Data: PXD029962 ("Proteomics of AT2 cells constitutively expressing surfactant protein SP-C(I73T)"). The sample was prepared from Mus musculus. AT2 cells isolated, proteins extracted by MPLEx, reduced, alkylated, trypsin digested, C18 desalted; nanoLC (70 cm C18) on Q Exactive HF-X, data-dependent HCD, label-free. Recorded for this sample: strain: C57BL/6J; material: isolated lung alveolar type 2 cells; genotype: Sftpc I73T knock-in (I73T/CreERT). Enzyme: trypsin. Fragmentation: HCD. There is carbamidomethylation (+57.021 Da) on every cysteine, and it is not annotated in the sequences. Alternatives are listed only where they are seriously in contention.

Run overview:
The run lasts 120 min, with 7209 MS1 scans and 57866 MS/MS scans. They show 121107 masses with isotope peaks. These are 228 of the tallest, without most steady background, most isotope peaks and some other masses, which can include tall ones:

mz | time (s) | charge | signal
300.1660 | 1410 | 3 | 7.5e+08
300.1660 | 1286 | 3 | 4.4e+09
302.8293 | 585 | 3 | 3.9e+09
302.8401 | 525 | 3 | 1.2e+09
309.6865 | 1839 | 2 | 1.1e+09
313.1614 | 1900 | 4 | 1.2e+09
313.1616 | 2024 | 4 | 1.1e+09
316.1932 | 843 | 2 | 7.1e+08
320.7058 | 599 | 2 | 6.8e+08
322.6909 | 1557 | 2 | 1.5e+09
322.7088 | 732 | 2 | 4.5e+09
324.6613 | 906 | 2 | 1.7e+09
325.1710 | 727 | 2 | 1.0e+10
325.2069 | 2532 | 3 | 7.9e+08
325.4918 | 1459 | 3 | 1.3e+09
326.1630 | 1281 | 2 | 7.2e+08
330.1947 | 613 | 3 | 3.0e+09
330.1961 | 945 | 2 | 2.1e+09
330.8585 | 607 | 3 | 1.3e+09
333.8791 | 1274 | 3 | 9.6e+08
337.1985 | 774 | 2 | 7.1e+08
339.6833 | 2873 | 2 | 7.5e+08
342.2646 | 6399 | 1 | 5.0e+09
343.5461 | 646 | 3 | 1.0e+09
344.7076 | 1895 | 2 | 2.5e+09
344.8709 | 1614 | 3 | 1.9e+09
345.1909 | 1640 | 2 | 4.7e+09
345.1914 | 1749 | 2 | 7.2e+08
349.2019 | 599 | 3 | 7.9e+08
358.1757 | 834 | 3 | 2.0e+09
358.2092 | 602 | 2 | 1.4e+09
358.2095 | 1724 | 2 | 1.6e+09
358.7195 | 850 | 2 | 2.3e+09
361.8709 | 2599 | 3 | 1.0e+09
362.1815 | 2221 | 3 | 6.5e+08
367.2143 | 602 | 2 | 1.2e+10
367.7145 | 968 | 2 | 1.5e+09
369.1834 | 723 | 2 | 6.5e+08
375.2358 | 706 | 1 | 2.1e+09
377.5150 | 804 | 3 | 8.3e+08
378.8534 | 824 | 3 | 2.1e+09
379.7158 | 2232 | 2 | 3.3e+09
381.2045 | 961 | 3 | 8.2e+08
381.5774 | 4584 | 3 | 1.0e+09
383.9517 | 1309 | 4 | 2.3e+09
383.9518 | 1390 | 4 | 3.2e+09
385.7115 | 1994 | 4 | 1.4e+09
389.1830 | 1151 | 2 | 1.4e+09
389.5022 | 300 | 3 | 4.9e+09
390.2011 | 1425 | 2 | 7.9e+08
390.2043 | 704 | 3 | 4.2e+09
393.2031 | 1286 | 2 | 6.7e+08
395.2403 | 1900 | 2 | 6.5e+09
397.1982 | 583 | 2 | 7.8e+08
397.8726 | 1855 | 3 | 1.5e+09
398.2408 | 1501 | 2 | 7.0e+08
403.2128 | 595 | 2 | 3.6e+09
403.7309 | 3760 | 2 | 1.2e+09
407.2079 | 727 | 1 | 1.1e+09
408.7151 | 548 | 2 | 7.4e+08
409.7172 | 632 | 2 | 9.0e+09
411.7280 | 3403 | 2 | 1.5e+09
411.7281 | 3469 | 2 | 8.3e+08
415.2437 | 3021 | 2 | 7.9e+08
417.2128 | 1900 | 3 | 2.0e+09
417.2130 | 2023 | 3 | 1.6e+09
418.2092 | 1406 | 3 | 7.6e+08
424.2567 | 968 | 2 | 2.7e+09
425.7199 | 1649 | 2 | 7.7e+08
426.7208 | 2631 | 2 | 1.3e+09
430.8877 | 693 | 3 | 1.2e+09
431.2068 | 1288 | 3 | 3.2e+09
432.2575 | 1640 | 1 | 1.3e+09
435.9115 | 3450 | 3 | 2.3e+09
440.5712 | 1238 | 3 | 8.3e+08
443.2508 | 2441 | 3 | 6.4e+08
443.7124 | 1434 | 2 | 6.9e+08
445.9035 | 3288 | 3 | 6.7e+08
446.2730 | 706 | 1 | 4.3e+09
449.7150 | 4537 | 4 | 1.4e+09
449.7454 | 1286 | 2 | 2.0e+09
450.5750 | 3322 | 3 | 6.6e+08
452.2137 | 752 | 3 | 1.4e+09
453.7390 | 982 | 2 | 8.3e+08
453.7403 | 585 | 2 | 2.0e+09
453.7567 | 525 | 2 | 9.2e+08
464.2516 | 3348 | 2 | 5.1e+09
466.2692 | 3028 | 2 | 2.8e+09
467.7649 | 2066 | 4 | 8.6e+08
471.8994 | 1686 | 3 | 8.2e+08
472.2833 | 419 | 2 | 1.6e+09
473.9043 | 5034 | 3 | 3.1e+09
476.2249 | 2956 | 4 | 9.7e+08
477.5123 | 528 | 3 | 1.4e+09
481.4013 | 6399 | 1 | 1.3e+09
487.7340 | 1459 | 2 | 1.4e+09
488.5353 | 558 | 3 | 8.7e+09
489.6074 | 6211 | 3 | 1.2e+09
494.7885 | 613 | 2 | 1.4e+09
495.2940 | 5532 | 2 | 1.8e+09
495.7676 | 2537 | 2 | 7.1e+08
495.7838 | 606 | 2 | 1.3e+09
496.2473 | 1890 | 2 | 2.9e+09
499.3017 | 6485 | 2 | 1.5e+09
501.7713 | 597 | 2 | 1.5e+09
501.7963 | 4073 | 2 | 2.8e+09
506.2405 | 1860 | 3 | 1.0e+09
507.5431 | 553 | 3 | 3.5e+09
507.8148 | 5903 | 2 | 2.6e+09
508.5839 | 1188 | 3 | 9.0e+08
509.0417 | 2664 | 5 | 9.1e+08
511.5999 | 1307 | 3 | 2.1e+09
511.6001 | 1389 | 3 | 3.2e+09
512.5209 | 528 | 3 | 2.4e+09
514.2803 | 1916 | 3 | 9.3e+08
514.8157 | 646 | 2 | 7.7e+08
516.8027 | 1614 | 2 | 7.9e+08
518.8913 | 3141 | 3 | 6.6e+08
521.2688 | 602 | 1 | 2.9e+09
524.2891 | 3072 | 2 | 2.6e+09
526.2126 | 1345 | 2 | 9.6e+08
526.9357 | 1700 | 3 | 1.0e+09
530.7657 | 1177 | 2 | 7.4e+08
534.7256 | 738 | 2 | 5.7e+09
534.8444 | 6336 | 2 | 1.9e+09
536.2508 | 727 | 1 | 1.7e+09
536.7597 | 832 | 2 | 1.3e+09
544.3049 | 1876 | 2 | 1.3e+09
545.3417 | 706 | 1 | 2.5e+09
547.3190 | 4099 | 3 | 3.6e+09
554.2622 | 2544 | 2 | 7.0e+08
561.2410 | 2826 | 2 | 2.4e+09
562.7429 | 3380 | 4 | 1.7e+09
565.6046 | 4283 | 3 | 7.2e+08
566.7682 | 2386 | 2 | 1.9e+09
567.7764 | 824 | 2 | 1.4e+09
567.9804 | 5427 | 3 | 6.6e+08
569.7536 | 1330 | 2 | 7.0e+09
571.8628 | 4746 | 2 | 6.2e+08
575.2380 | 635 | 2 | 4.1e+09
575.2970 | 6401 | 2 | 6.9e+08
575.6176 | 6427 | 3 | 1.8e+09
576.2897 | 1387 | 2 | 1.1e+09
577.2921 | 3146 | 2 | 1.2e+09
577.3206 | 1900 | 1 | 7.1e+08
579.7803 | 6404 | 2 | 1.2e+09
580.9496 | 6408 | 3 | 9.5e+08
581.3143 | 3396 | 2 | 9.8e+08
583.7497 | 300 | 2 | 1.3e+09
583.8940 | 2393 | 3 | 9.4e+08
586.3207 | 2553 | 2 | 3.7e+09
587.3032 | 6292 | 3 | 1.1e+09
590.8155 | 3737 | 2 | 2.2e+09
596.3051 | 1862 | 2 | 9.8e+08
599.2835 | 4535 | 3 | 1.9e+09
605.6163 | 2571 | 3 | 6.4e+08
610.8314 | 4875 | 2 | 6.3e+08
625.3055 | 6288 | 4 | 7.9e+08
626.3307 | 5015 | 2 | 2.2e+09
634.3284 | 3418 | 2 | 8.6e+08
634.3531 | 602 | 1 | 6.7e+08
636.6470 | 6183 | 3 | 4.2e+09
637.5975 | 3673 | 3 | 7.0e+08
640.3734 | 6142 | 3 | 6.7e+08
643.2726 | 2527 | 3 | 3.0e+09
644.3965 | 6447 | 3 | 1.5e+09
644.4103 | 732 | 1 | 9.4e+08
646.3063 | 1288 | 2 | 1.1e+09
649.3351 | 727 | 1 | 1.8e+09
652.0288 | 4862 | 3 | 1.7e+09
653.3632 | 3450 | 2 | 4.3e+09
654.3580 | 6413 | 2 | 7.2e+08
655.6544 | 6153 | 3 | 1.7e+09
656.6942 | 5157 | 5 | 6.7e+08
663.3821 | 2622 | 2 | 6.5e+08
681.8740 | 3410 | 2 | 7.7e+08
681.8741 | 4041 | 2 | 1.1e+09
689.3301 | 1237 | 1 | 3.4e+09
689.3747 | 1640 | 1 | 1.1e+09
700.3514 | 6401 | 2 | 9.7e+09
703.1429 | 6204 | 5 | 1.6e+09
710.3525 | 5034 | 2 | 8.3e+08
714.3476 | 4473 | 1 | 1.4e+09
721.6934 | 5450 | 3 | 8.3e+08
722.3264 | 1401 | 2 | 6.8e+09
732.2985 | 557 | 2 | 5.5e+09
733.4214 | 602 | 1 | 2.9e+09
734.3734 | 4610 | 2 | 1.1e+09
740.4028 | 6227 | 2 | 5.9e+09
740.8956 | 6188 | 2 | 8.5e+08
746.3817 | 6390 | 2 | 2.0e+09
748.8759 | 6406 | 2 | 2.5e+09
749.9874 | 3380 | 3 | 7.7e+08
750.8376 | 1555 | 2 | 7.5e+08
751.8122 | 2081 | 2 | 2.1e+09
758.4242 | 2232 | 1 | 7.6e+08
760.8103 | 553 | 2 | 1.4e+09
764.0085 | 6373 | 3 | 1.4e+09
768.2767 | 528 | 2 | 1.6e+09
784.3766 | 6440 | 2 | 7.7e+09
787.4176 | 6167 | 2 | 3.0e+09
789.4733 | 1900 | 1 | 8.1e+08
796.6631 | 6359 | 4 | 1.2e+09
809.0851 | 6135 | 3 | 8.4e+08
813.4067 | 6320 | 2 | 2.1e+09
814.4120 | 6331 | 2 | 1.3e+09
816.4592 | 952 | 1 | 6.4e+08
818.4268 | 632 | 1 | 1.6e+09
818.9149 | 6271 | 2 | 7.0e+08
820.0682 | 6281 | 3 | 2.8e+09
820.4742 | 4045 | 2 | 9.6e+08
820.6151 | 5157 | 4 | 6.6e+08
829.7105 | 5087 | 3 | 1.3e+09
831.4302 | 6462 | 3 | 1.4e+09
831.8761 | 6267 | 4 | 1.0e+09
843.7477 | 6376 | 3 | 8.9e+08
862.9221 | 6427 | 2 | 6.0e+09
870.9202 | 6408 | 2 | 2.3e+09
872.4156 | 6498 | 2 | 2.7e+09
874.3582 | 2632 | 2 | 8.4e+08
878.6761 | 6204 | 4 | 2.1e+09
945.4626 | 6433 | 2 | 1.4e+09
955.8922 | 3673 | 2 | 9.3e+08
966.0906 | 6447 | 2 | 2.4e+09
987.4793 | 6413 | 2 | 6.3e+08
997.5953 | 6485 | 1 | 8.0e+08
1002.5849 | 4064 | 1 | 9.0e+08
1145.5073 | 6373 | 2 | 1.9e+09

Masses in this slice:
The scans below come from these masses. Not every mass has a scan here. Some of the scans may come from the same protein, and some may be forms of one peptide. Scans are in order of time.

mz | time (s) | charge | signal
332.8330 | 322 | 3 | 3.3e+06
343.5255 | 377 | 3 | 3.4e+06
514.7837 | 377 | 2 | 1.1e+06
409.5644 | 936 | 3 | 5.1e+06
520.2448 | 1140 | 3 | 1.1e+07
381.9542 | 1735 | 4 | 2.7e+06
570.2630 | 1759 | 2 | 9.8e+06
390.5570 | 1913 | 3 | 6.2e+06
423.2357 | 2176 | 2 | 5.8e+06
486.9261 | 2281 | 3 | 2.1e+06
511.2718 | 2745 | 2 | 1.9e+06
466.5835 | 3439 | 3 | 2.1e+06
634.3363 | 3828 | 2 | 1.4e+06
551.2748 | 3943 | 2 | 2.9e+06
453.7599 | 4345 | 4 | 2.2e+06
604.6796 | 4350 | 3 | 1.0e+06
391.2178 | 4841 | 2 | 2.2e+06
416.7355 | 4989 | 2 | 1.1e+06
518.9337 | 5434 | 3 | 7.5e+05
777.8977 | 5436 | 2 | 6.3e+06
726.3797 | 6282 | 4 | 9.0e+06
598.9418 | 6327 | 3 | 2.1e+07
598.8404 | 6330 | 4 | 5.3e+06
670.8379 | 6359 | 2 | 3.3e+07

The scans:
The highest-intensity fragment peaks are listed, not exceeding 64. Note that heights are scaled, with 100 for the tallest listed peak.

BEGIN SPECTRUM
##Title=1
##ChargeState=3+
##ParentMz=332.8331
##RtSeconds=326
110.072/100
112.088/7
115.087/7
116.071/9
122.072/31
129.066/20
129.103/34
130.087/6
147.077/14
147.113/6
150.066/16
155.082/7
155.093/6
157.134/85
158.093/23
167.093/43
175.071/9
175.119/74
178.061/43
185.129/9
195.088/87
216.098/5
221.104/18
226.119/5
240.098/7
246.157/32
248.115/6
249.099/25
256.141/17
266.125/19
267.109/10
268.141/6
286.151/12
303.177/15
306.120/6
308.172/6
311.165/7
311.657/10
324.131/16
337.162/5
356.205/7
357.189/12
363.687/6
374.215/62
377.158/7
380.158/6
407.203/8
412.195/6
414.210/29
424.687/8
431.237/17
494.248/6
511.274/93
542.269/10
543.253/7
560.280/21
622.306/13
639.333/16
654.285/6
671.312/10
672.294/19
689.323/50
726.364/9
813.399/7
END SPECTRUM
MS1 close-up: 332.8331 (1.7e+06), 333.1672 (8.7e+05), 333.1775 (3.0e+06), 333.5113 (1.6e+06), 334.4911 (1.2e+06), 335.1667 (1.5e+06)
Annotation:
imm. H: 110.07
imm. R-NH3: 112.09
y1-NH3: 158.09
y1: 175.12
y2-NH3: 286.15
y2: 303.18
GHE-H2O internal: 306.12
b3: 308.17
GHE internal: 324.13
y3-NH3: 414.21
y3: 431.24
y4-H2O: 542.27
y4-NH3: 543.25
y4: 560.28
y5-H2O: 671.31
y5-NH3: 672.29
y5: 689.32
Sequences that fit:
  LGHEEQQR, 0.99
Protein: Reticulocalbin-2 (Rcn2, Q8BP92)
Probably co-isolated: ALSSQHQAR (3+), giving b2 185.13, y2 246.16, y3 374.22, y4 511.27, y5 639.33, y6 726.36, y7 813.40

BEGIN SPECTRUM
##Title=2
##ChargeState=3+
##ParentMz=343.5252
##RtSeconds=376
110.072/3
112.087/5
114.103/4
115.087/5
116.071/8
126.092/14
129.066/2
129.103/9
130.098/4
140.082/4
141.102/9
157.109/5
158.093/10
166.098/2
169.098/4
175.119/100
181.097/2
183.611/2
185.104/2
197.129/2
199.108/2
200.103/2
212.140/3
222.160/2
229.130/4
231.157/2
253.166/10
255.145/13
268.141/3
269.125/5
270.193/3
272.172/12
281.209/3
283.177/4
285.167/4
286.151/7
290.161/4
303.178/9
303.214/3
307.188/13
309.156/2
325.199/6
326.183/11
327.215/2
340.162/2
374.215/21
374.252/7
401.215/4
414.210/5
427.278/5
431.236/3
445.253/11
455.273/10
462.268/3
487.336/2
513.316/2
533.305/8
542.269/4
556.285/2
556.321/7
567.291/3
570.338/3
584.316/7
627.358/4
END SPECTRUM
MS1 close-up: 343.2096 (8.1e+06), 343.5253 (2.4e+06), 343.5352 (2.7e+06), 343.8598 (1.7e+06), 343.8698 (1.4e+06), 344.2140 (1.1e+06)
Annotation:
imm. R-NH3: 112.09
y1-H2O: 157.11
y1-NH3: 158.09
y1: 175.12
AQ internal: 200.10
b2-NH3: 253.17
b2: 270.19
y2-H2O: 285.17
y2-NH3: 286.15
y2: 303.18
b3: 327.22
y3: 374.22
a4: 427.28
y4: 445.25
b4: 455.27
y5-H2O: 556.29
a5: 556.32
b5-NH3: 567.29
b5: 584.32
Sequences that fit:
  LRGQEAAQR, 0.99
Protein: Nuclear mitotic apparatus protein 1 (Numa1, E9Q7G0)

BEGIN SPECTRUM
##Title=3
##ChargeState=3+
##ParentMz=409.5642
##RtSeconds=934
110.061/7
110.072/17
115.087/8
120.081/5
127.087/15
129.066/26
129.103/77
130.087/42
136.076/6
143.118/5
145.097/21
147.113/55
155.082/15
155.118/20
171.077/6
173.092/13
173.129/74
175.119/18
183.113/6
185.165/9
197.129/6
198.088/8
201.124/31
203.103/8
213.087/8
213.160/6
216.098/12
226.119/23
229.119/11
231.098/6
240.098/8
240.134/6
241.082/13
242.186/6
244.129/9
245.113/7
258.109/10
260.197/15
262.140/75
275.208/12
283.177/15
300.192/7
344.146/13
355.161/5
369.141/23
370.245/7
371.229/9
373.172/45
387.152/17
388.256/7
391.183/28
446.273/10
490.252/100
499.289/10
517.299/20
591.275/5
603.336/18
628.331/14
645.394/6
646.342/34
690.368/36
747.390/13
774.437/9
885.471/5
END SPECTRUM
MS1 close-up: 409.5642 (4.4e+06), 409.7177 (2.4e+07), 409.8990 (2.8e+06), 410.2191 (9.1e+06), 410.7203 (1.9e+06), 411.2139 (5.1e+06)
Annotation:
y1-H2O: 129.10
y1-NH3: 130.09
y1: 147.11
b2: 242.19
y2: 260.20
y3-H2O: 370.25
y3-NH3: 371.23
y3: 388.26
y4-H2O: 499.29
y4: 517.30
y5-H2O: 628.33
y5: 646.34
Sequences that fit:
  KLGGPQEEQIK, 0.90
Protein: Transaldolase (Taldo1, Q93092)

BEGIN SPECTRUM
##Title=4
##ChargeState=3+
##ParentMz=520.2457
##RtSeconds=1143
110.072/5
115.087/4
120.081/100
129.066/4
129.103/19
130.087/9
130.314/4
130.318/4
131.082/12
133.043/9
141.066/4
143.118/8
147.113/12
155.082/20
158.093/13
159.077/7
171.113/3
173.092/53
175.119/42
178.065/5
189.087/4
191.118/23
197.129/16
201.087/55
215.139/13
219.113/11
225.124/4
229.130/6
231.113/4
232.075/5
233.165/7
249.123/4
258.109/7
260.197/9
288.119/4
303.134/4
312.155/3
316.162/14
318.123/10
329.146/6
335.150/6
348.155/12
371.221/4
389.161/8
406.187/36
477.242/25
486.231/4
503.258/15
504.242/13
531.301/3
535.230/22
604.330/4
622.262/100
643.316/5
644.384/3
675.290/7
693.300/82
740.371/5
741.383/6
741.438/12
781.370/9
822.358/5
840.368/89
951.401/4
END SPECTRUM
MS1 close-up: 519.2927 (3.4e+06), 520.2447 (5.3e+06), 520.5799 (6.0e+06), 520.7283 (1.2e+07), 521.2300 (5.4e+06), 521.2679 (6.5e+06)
Annotation:
imm. H: 110.07
y1-H2O: 129.10
y1-NH3: 130.09
imm. C(cam): 133.04
y1: 147.11
a2: 215.14
b2-H2O: 225.12
y2: 260.20
b3-H2O: 312.16
y5: 604.33
y6: 741.38
Sequences that fit:
  ELSACQEHNTELK, 0.90
Protein: Coiled-coil domain containing 170 (Ccdc170, D3YXL0)

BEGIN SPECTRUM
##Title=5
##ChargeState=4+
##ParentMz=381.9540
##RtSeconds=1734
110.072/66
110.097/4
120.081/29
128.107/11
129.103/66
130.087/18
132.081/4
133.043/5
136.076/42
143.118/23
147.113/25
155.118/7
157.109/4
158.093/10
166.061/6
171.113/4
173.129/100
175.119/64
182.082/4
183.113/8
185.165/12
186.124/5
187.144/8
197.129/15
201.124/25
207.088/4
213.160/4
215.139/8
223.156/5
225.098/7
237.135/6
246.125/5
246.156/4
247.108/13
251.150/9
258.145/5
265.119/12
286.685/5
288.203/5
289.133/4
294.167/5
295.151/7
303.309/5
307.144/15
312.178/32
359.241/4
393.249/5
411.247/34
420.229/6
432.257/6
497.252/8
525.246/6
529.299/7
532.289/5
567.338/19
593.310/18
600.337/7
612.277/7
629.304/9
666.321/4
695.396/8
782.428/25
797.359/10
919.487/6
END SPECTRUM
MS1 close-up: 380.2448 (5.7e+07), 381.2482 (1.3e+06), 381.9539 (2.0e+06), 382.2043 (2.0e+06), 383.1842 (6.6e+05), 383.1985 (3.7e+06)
Annotation:
imm. H: 110.07
imm. Y: 136.08
y1-H2O: 157.11
y1-NH3: 158.09
a2: 173.13
y1: 175.12
b2-H2O: 183.11
b2: 201.12
HS-H2O internal: 207.09
LH-CO internal: 223.16
HS internal: 225.10
VH internal: 237.14
LH internal: 251.15
y2-H2O: 294.17
y2-NH3: 295.15
y2: 312.18
y3: 411.25
y5: 567.34
y6: 695.40
y7: 782.43
y8: 919.49
Sequences that fit:
  TVEYLHSQGVVHR, 0.99
Protein: Ribosomal protein S6 kinase alpha-1 (Rps6ka1, P18653)

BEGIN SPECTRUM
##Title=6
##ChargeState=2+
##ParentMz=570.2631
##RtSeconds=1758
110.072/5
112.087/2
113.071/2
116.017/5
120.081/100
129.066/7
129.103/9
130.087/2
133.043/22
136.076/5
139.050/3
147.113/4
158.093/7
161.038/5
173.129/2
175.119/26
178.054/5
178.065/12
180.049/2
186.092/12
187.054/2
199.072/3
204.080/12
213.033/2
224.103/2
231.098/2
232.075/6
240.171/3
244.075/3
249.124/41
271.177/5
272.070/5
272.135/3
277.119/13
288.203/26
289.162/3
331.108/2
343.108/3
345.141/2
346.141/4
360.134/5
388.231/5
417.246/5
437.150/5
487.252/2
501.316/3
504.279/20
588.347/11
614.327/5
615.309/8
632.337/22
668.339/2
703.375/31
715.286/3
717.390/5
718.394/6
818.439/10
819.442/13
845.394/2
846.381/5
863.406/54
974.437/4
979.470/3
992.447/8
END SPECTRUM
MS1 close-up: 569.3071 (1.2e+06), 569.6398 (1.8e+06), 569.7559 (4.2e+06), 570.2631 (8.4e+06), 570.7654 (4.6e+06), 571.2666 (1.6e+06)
Annotation:
imm. R-NH3: 112.09
imm. F: 120.08
imm. C(cam): 133.04
y1-NH3: 158.09
y1: 175.12
CA-CO internal: 204.08
CA internal: 232.08
a2: 249.12
y2-NH3: 271.18
b2: 277.12
y2: 288.20
QSE internal: 345.14
CAQ internal: 360.13
y3: 417.25
b3: 437.15
y4-NH3: 487.25
y4: 504.28
y5-H2O: 614.33
y5-NH3: 615.31
y5: 632.34
y6: 703.38
y7-H2O: 845.39
y7-NH3: 846.38
y7: 863.41
y8-H2O: 974.44
y8: 992.45
Sequences that fit:
  FECAQSELR, 0.99
Protein: Coiled-coil domain containing 170 (Ccdc170, D3YXL0)

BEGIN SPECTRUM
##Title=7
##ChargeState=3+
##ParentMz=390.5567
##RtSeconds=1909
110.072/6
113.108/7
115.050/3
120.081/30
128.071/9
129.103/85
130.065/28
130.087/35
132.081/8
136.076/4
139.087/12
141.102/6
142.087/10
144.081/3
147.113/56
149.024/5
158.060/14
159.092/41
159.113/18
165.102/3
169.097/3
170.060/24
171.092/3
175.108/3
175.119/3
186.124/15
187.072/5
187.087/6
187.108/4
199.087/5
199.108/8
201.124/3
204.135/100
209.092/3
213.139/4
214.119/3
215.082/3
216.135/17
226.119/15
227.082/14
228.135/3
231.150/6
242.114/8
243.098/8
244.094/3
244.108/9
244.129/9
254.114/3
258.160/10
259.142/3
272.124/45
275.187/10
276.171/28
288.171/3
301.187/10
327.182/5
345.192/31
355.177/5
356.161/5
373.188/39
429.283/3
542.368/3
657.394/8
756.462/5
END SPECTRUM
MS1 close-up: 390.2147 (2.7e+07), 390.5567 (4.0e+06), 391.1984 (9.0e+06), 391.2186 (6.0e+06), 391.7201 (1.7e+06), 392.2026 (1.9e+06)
Annotation:
y1-H2O: 129.10
y1-NH3: 130.09
y1: 147.11
b3: 228.14
y3: 301.19
y4: 429.28
y5: 542.37
y6: 657.39
y7: 756.46
Sequences that fit:
  LGGGEVDLKGPK, 0.90
Protein: AHNAK nucleoprotein (Ahnak, E9Q616)

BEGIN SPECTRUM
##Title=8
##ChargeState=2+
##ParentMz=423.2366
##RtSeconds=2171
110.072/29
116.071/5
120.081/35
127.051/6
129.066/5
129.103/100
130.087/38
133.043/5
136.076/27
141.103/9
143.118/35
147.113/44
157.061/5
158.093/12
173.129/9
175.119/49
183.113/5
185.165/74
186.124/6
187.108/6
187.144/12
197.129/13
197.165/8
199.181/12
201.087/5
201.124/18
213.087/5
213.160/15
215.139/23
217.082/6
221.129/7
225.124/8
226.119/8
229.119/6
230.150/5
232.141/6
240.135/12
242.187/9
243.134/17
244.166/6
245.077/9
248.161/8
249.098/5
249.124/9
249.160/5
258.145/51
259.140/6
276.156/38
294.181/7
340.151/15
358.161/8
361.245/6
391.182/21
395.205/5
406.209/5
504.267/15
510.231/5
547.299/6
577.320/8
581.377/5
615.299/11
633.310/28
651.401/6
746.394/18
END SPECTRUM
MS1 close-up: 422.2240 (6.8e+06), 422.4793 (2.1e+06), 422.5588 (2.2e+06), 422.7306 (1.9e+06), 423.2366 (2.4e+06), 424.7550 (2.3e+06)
Annotation:
y1-H2O: 129.10
y1-NH3: 130.09
y1: 147.11
a2: 185.17
b2: 213.16
y2-H2O: 258.15
y2: 276.16
ELD-H2O internal: 340.15
ELD internal: 358.16
y3: 391.18
y4: 504.27
y5-H2O: 615.30
y5: 633.31
y6: 746.39
Sequences that fit:
  VLELDEK, 0.99
Protein: Coiled-coil domain containing 170 (Ccdc170, D3YXL0)

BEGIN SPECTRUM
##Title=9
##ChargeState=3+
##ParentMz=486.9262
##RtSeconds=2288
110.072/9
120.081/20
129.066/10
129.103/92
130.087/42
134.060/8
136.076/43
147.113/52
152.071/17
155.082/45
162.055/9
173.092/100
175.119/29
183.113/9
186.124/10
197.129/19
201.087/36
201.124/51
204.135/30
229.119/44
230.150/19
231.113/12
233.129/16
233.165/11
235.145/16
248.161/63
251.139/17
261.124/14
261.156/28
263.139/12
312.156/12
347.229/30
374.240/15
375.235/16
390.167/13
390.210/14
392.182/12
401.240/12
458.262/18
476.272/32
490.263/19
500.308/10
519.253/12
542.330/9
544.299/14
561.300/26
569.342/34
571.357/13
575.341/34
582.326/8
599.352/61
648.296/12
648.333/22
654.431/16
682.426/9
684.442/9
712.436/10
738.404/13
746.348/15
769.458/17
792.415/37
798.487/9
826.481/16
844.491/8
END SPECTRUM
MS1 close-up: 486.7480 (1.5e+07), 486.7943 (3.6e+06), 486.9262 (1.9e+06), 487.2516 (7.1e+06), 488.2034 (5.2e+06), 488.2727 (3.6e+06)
Annotation:
y1: 175.12
y3: 390.21
y4: 519.25
b5: 569.34
y5: 648.30
a6: 654.43
b6: 682.43
Sequences that fit:
  IRELGIEEESQR, 0.90
Protein: Coiled-coil domain containing 170 (Ccdc170, D3YXL0)

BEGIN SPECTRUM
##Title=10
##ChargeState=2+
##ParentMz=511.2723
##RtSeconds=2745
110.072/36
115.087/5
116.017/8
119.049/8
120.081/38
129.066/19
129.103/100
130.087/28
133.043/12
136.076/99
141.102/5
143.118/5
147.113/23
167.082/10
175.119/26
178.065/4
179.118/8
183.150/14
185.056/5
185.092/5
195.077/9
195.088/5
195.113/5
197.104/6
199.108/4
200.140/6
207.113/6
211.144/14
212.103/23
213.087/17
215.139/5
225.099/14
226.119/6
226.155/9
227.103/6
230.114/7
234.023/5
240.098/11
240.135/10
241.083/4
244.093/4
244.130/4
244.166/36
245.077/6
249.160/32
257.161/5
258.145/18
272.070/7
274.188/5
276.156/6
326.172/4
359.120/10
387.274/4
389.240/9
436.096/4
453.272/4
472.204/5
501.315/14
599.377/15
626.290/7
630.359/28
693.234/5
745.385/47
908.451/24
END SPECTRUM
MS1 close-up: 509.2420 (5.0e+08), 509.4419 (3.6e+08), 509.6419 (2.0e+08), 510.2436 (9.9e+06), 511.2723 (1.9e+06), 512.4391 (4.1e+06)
Annotation:
imm. Y: 136.08
y1: 175.12
a2: 249.16
y2-NH3: 257.16
y2: 274.19
DEN internal: 359.12
y3: 387.27
DENI internal: 472.20
y4: 501.32
y5: 630.36
y6: 745.39
y7: 908.45
Sequences that fit:
  LYDENIVR, 0.99
Protein: Cilia- and flagella-associated protein 300 (Cfap300, Q8CC70)

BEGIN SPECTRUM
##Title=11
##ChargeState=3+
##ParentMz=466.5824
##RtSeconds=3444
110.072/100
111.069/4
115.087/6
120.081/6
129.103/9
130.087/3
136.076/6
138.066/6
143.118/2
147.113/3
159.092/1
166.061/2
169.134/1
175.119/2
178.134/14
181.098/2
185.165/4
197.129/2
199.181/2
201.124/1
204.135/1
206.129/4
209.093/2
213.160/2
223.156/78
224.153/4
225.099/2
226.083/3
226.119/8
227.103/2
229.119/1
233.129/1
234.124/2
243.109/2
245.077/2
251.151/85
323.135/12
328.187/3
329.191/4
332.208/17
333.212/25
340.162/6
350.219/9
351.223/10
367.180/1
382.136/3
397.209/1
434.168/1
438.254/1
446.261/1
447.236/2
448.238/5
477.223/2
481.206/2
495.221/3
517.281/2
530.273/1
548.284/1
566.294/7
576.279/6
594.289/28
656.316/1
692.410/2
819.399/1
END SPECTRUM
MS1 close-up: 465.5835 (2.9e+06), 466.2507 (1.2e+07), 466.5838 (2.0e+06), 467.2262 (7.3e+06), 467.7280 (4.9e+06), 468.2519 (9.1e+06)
Annotation:
y1-H2O: 129.10
y1-NH3: 130.09
y1: 147.11
y2: 204.14
b3: 328.19
Sequences that fit:
  VDINAPEVEVQGK, 0.85
Protein: AHNAK nucleoprotein (Ahnak, E9Q616)

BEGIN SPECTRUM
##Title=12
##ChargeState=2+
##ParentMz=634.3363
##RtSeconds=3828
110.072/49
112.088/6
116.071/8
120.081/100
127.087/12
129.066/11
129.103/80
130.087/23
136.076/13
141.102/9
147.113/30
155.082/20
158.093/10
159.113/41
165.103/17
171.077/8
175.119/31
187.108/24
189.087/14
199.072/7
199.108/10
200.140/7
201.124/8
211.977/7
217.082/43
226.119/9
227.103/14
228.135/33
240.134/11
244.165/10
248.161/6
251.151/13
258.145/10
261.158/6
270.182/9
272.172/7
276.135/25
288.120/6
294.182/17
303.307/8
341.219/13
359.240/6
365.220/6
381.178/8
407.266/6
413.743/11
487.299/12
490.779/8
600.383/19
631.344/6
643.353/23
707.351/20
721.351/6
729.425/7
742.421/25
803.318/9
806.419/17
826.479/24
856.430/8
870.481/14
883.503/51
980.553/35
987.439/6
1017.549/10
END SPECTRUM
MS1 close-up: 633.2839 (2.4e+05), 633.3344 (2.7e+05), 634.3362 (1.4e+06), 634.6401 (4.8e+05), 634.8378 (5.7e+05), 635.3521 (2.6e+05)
Annotation:
imm. R-NH3: 112.09
y1-NH3: 158.09
y1: 175.12
a2: 189.09
b2-H2O: 199.07
b2: 217.08
APG internal: 226.12
b3: 288.12
y3: 359.24
y6 2+: 365.22
PGPE internal: 381.18
y7 2+: 413.74
y4: 487.30
y9 2+: 490.78
y5: 600.38
y6: 729.43
y7: 826.48
y8: 883.50
y9: 980.55
Sequences that fit:
  TDAPGPELQALR, 0.99
Protein: Nuclear mitotic apparatus protein 1 (Numa1, E9Q7G0)

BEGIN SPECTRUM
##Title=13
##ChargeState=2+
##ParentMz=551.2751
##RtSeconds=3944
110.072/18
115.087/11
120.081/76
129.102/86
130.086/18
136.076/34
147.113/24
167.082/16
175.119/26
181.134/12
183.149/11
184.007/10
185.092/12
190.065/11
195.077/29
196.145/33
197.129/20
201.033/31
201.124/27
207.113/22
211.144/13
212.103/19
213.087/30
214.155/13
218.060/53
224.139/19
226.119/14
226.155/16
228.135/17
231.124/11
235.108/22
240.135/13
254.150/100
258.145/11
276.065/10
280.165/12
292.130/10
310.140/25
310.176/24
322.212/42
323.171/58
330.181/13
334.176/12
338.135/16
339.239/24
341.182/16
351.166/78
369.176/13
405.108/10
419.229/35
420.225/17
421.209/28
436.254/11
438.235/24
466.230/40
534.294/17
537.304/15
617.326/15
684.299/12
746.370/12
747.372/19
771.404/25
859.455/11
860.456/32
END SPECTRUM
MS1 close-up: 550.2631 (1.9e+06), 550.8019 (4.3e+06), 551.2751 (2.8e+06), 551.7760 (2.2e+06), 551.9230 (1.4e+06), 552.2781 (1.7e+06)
Annotation:
imm. F: 120.08
y1-H2O: 129.10
y1-NH3: 130.09
imm. Y: 136.08
y1: 147.11
a2: 190.07
b2: 218.06
y2: 310.18
y5-NH3 2+: 334.18
y3-H2O: 420.23
y3-NH3: 421.21
y3: 438.24
y4: 537.30
y6: 771.40
Sequences that fit:
  GCISFVQYK, 0.99
Protein: EF-hand calcium-binding domain-containing protein 10 (Efcab10, Q9D581)

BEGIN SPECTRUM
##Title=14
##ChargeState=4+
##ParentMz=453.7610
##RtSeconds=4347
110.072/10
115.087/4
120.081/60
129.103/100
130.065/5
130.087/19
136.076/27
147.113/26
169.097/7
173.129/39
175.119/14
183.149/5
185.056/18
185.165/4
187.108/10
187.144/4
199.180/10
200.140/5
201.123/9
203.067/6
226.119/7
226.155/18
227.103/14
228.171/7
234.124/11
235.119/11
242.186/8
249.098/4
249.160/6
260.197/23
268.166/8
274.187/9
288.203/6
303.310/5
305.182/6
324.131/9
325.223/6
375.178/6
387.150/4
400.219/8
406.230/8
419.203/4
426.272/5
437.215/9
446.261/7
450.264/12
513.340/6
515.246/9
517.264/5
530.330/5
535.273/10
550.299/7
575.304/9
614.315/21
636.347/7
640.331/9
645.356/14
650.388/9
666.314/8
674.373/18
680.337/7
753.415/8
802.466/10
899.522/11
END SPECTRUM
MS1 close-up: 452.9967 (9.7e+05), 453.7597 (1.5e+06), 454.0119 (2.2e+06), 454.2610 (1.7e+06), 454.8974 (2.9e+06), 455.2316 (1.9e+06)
Annotation:
y1-H2O: 129.10
y1-NH3: 130.09
y1: 147.11
b2: 228.17
y2-H2O: 242.19
y2: 260.20
b3-NH3: 268.17
PKV internal: 325.22
GDVD internal: 387.15
b4: 400.22
SLPK internal: 426.27
y4: 446.26
y8 2+: 450.26
y5: 575.30
b6: 614.32
PKVEGE internal: 640.33
y6: 674.37
y7: 802.47
y8: 899.52
Sequences that fit:
  VKGDVDVSLPKVEGEIK, 0.99
Protein: AHNAK nucleoprotein (Ahnak, E9Q616)

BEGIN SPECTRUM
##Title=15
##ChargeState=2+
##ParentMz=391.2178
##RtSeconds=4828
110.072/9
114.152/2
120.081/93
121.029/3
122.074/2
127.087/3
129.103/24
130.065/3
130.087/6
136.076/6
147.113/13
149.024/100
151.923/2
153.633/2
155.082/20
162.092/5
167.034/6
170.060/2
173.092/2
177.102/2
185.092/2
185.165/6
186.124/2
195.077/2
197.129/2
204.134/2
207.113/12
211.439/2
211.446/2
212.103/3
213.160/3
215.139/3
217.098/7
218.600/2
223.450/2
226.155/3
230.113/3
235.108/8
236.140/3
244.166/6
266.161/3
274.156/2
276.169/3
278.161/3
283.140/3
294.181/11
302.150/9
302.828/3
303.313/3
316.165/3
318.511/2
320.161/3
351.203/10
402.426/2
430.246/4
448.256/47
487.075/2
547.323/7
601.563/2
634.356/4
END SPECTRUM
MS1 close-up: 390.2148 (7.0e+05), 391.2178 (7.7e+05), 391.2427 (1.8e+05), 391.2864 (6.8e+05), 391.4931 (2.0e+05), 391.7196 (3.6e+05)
Annotation:
imm. F: 120.08
PG-CO internal: 127.09
y1-H2O: 129.10
y1-NH3: 130.09
y1: 147.11
PG internal: 155.08
VP internal: 197.13
a2: 207.11
b2-H2O: 217.10
b2: 235.11
y2-H2O: 276.17
y2: 294.18
PGF internal: 302.15
b3-H2O: 316.17
y3: 351.20
y4-H2O: 430.25
y4: 448.26
y5: 547.32
y6: 634.36
Sequences that fit:
  FSVPGFK, 0.95
Protein: AHNAK nucleoprotein (Ahnak, E9Q616)

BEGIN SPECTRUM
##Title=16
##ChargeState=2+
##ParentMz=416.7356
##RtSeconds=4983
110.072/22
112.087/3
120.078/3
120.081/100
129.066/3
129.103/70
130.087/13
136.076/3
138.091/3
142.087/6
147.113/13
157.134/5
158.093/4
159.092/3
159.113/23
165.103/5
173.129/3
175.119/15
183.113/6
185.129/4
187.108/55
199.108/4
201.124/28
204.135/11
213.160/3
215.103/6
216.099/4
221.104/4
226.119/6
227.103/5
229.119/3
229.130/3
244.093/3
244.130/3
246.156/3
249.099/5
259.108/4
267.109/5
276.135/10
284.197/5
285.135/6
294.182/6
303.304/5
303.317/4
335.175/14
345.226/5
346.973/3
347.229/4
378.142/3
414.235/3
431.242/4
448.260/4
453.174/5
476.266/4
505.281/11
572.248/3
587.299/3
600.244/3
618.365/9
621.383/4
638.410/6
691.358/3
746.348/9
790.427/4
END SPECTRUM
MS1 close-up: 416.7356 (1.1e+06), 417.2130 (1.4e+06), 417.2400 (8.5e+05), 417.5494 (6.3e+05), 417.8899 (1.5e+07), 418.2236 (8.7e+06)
Annotation:
y1-H2O: 129.10
y1-NH3: 130.09
y1: 147.11
a2: 187.11
y2: 204.14
b2: 215.10
LGL internal: 284.20
y3: 335.18
y4: 448.26
y5: 505.28
y6: 618.37
Sequences that fit:
  DVLGLMGK, 0.99
Protein: Tetratricopeptide repeat protein 21A (Ttc21a, Q8C0S4)

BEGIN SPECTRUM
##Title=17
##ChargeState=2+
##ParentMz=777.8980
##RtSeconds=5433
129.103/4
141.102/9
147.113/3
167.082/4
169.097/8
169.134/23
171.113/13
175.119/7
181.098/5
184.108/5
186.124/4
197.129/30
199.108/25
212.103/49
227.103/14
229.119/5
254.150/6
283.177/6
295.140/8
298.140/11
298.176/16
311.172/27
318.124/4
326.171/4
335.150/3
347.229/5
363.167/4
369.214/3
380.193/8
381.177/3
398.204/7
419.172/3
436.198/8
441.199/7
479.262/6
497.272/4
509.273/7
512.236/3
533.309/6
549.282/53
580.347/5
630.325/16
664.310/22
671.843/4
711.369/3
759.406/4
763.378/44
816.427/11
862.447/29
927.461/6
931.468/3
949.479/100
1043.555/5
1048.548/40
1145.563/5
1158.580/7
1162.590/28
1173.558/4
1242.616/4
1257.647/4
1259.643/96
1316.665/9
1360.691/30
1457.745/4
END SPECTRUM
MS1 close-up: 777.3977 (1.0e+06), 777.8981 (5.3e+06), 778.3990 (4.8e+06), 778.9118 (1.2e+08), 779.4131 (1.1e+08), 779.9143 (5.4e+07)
Annotation:
y1-H2O: 129.10
a2: 141.10
y1: 147.11
b2: 169.10
b3: 298.14
y3: 347.23
b5: 512.24
y4: 533.31
y6: 759.41
y7: 816.43
y8-NH3: 927.46
y9: 1043.56
y10: 1158.58
y11: 1257.65
Sequences that fit:
  APEVDVQGPEWSLK, 0.90
Protein: AHNAK nucleoprotein (Ahnak, E9Q616)

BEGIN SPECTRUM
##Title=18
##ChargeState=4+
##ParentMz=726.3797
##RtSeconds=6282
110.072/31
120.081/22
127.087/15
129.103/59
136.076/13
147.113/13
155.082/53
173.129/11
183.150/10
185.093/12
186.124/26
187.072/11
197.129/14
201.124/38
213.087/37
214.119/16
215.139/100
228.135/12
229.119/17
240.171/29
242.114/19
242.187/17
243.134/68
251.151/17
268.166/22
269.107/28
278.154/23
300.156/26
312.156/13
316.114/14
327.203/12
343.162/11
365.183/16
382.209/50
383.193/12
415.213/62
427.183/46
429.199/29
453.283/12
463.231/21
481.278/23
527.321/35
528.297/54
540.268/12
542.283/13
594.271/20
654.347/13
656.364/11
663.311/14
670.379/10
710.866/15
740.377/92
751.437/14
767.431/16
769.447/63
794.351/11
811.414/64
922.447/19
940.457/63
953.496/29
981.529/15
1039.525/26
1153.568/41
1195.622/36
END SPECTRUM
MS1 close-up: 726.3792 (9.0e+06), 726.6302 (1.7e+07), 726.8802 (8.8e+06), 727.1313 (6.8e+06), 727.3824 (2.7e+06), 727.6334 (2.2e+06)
Annotation:
imm. H: 110.07
PG-CO internal: 127.09
y1-H2O: 129.10
y1: 147.11
PG internal: 155.08
IS-CO internal: 173.13
SP internal: 185.09
NV-CO internal: 186.12
EG internal: 187.07
VP internal: 197.13
IS internal: 201.12
PD internal: 213.09
NV internal: 214.12
a2: 215.14
IN internal: 228.14
DI internal: 229.12
SPG internal: 242.11
IK internal: 242.19
b2: 243.13
IH internal: 251.15
PGI internal: 268.17
HM internal: 269.11
y2: 278.15
b3: 300.16
VPD internal: 312.16
EGE internal: 316.11
INV internal: 327.20
NVE internal: 343.16
PGIN internal: 382.21
y3: 415.21
PDVD internal: 427.18
b4: 429.20
PDIH internal: 463.23
PGINV internal: 481.28
y4: 528.30
PDVDI internal: 540.27
b5: 542.28
PDIHM internal: 594.27
b6: 670.38
y13 2+: 710.87
y6: 740.38
b7-H2O: 751.44
b7: 769.45
y7: 811.41
y8-H2O: 922.45
y8: 940.46
b9: 981.53
y9: 1039.53
y10: 1153.57
b11: 1195.62
Sequences that fit:
  LEGEIKVPDVDISSPGINVEAPDIHMK, 0.99
Protein: AHNAK nucleoprotein (Ahnak, E9Q616)

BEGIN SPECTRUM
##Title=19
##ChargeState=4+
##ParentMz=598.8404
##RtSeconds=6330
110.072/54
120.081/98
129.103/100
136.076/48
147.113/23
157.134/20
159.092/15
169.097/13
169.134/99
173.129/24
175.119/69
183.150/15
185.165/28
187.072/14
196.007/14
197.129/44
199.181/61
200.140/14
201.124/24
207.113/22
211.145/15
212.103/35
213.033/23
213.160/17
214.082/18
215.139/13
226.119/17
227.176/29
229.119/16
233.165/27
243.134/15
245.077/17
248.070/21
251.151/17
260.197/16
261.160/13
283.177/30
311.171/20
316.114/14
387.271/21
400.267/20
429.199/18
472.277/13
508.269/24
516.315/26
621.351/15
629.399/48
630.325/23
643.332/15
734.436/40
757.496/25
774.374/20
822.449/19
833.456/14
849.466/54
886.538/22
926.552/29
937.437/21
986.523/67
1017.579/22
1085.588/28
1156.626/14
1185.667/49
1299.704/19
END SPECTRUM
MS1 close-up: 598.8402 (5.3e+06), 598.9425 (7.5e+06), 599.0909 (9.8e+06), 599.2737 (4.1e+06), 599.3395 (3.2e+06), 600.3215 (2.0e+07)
Annotation:
y1: 175.12
b3: 212.10
a4: 283.18
b4: 311.17
y3: 387.27
y4: 516.32
y5: 629.40
y6: 757.50
y7: 886.54
y8: 1017.58
y10: 1185.67
y11: 1299.70
Sequences that fit:
  GGPVILADEIKNPAMEKLELVR, 0.99
Protein: Arfaptin-1 (Arfip1, G5E8V9)

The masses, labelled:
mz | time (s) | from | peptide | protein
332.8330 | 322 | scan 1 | LGHEEQQR | Rcn2
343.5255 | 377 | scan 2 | LRGQEAAQR | Numa1
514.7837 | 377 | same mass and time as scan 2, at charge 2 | LRGQEAAQR | Numa1
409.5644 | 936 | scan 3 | KLGGPQEEQIK | Taldo1
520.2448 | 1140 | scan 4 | ELSACQEHNTELK | Ccdc170
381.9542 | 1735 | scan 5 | TVEYLHSQGVVHR | Rps6ka1
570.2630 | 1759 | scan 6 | FECAQSELR | Ccdc170
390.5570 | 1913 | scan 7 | LGGGEVDLKGPK | Ahnak
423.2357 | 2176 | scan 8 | VLELDEK | Ccdc170
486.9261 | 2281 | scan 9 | IRELGIEEESQR | Ccdc170
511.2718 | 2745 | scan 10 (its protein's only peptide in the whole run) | LYDENIVR | Cfap300 (rests on one peptide)
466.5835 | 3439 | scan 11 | VDINAPEVEVQGK | Ahnak
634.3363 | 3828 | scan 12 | TDAPGPELQALR | Numa1
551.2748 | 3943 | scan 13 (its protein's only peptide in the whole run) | GCISFVQYK | Efcab10 (rests on one peptide)
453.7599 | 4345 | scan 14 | VKGDVDVSLPKVEGEIK | Ahnak
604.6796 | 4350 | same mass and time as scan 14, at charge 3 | VKGDVDVSLPKVEGEIK | Ahnak
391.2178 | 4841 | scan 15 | FSVPGFK | Ahnak
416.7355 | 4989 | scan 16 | DVLGLMGK | Ttc21a
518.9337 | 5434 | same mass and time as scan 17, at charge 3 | APEVDVQGPEWSLK | Ahnak
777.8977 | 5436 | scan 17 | APEVDVQGPEWSLK | Ahnak
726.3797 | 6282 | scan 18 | LEGEIKVPDVDISSPGINVEAPDIHMK | Ahnak
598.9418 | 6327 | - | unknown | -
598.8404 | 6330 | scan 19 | GGPVILADEIKNPAMEKLELVR | Arfip1
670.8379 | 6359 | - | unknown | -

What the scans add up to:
- Scans 2 and 12: 2 peptides of Nuclear mitotic apparatus protein 1 (Numa1, E9Q7G0). These scans cover residues 1056-1064 and 1111-1122 of its 2094 residues.
- Scans 4, 6, 8 and 9: 4 peptides of Coiled-coil domain containing 170 (Ccdc170, D3YXL0). These scans cover residues 59-67, 143-149, 355-366 and 551-563 of its 722 residues.
- Scans 7, 11, 14, 15, 17 and 18: 6 peptides of AHNAK nucleoprotein (Ahnak, E9Q616). These scans cover residues 756-762, 1111-1124, 2579-2595, 3113-3125, 4715-4726 and 4893-4919 of its 5656 residues.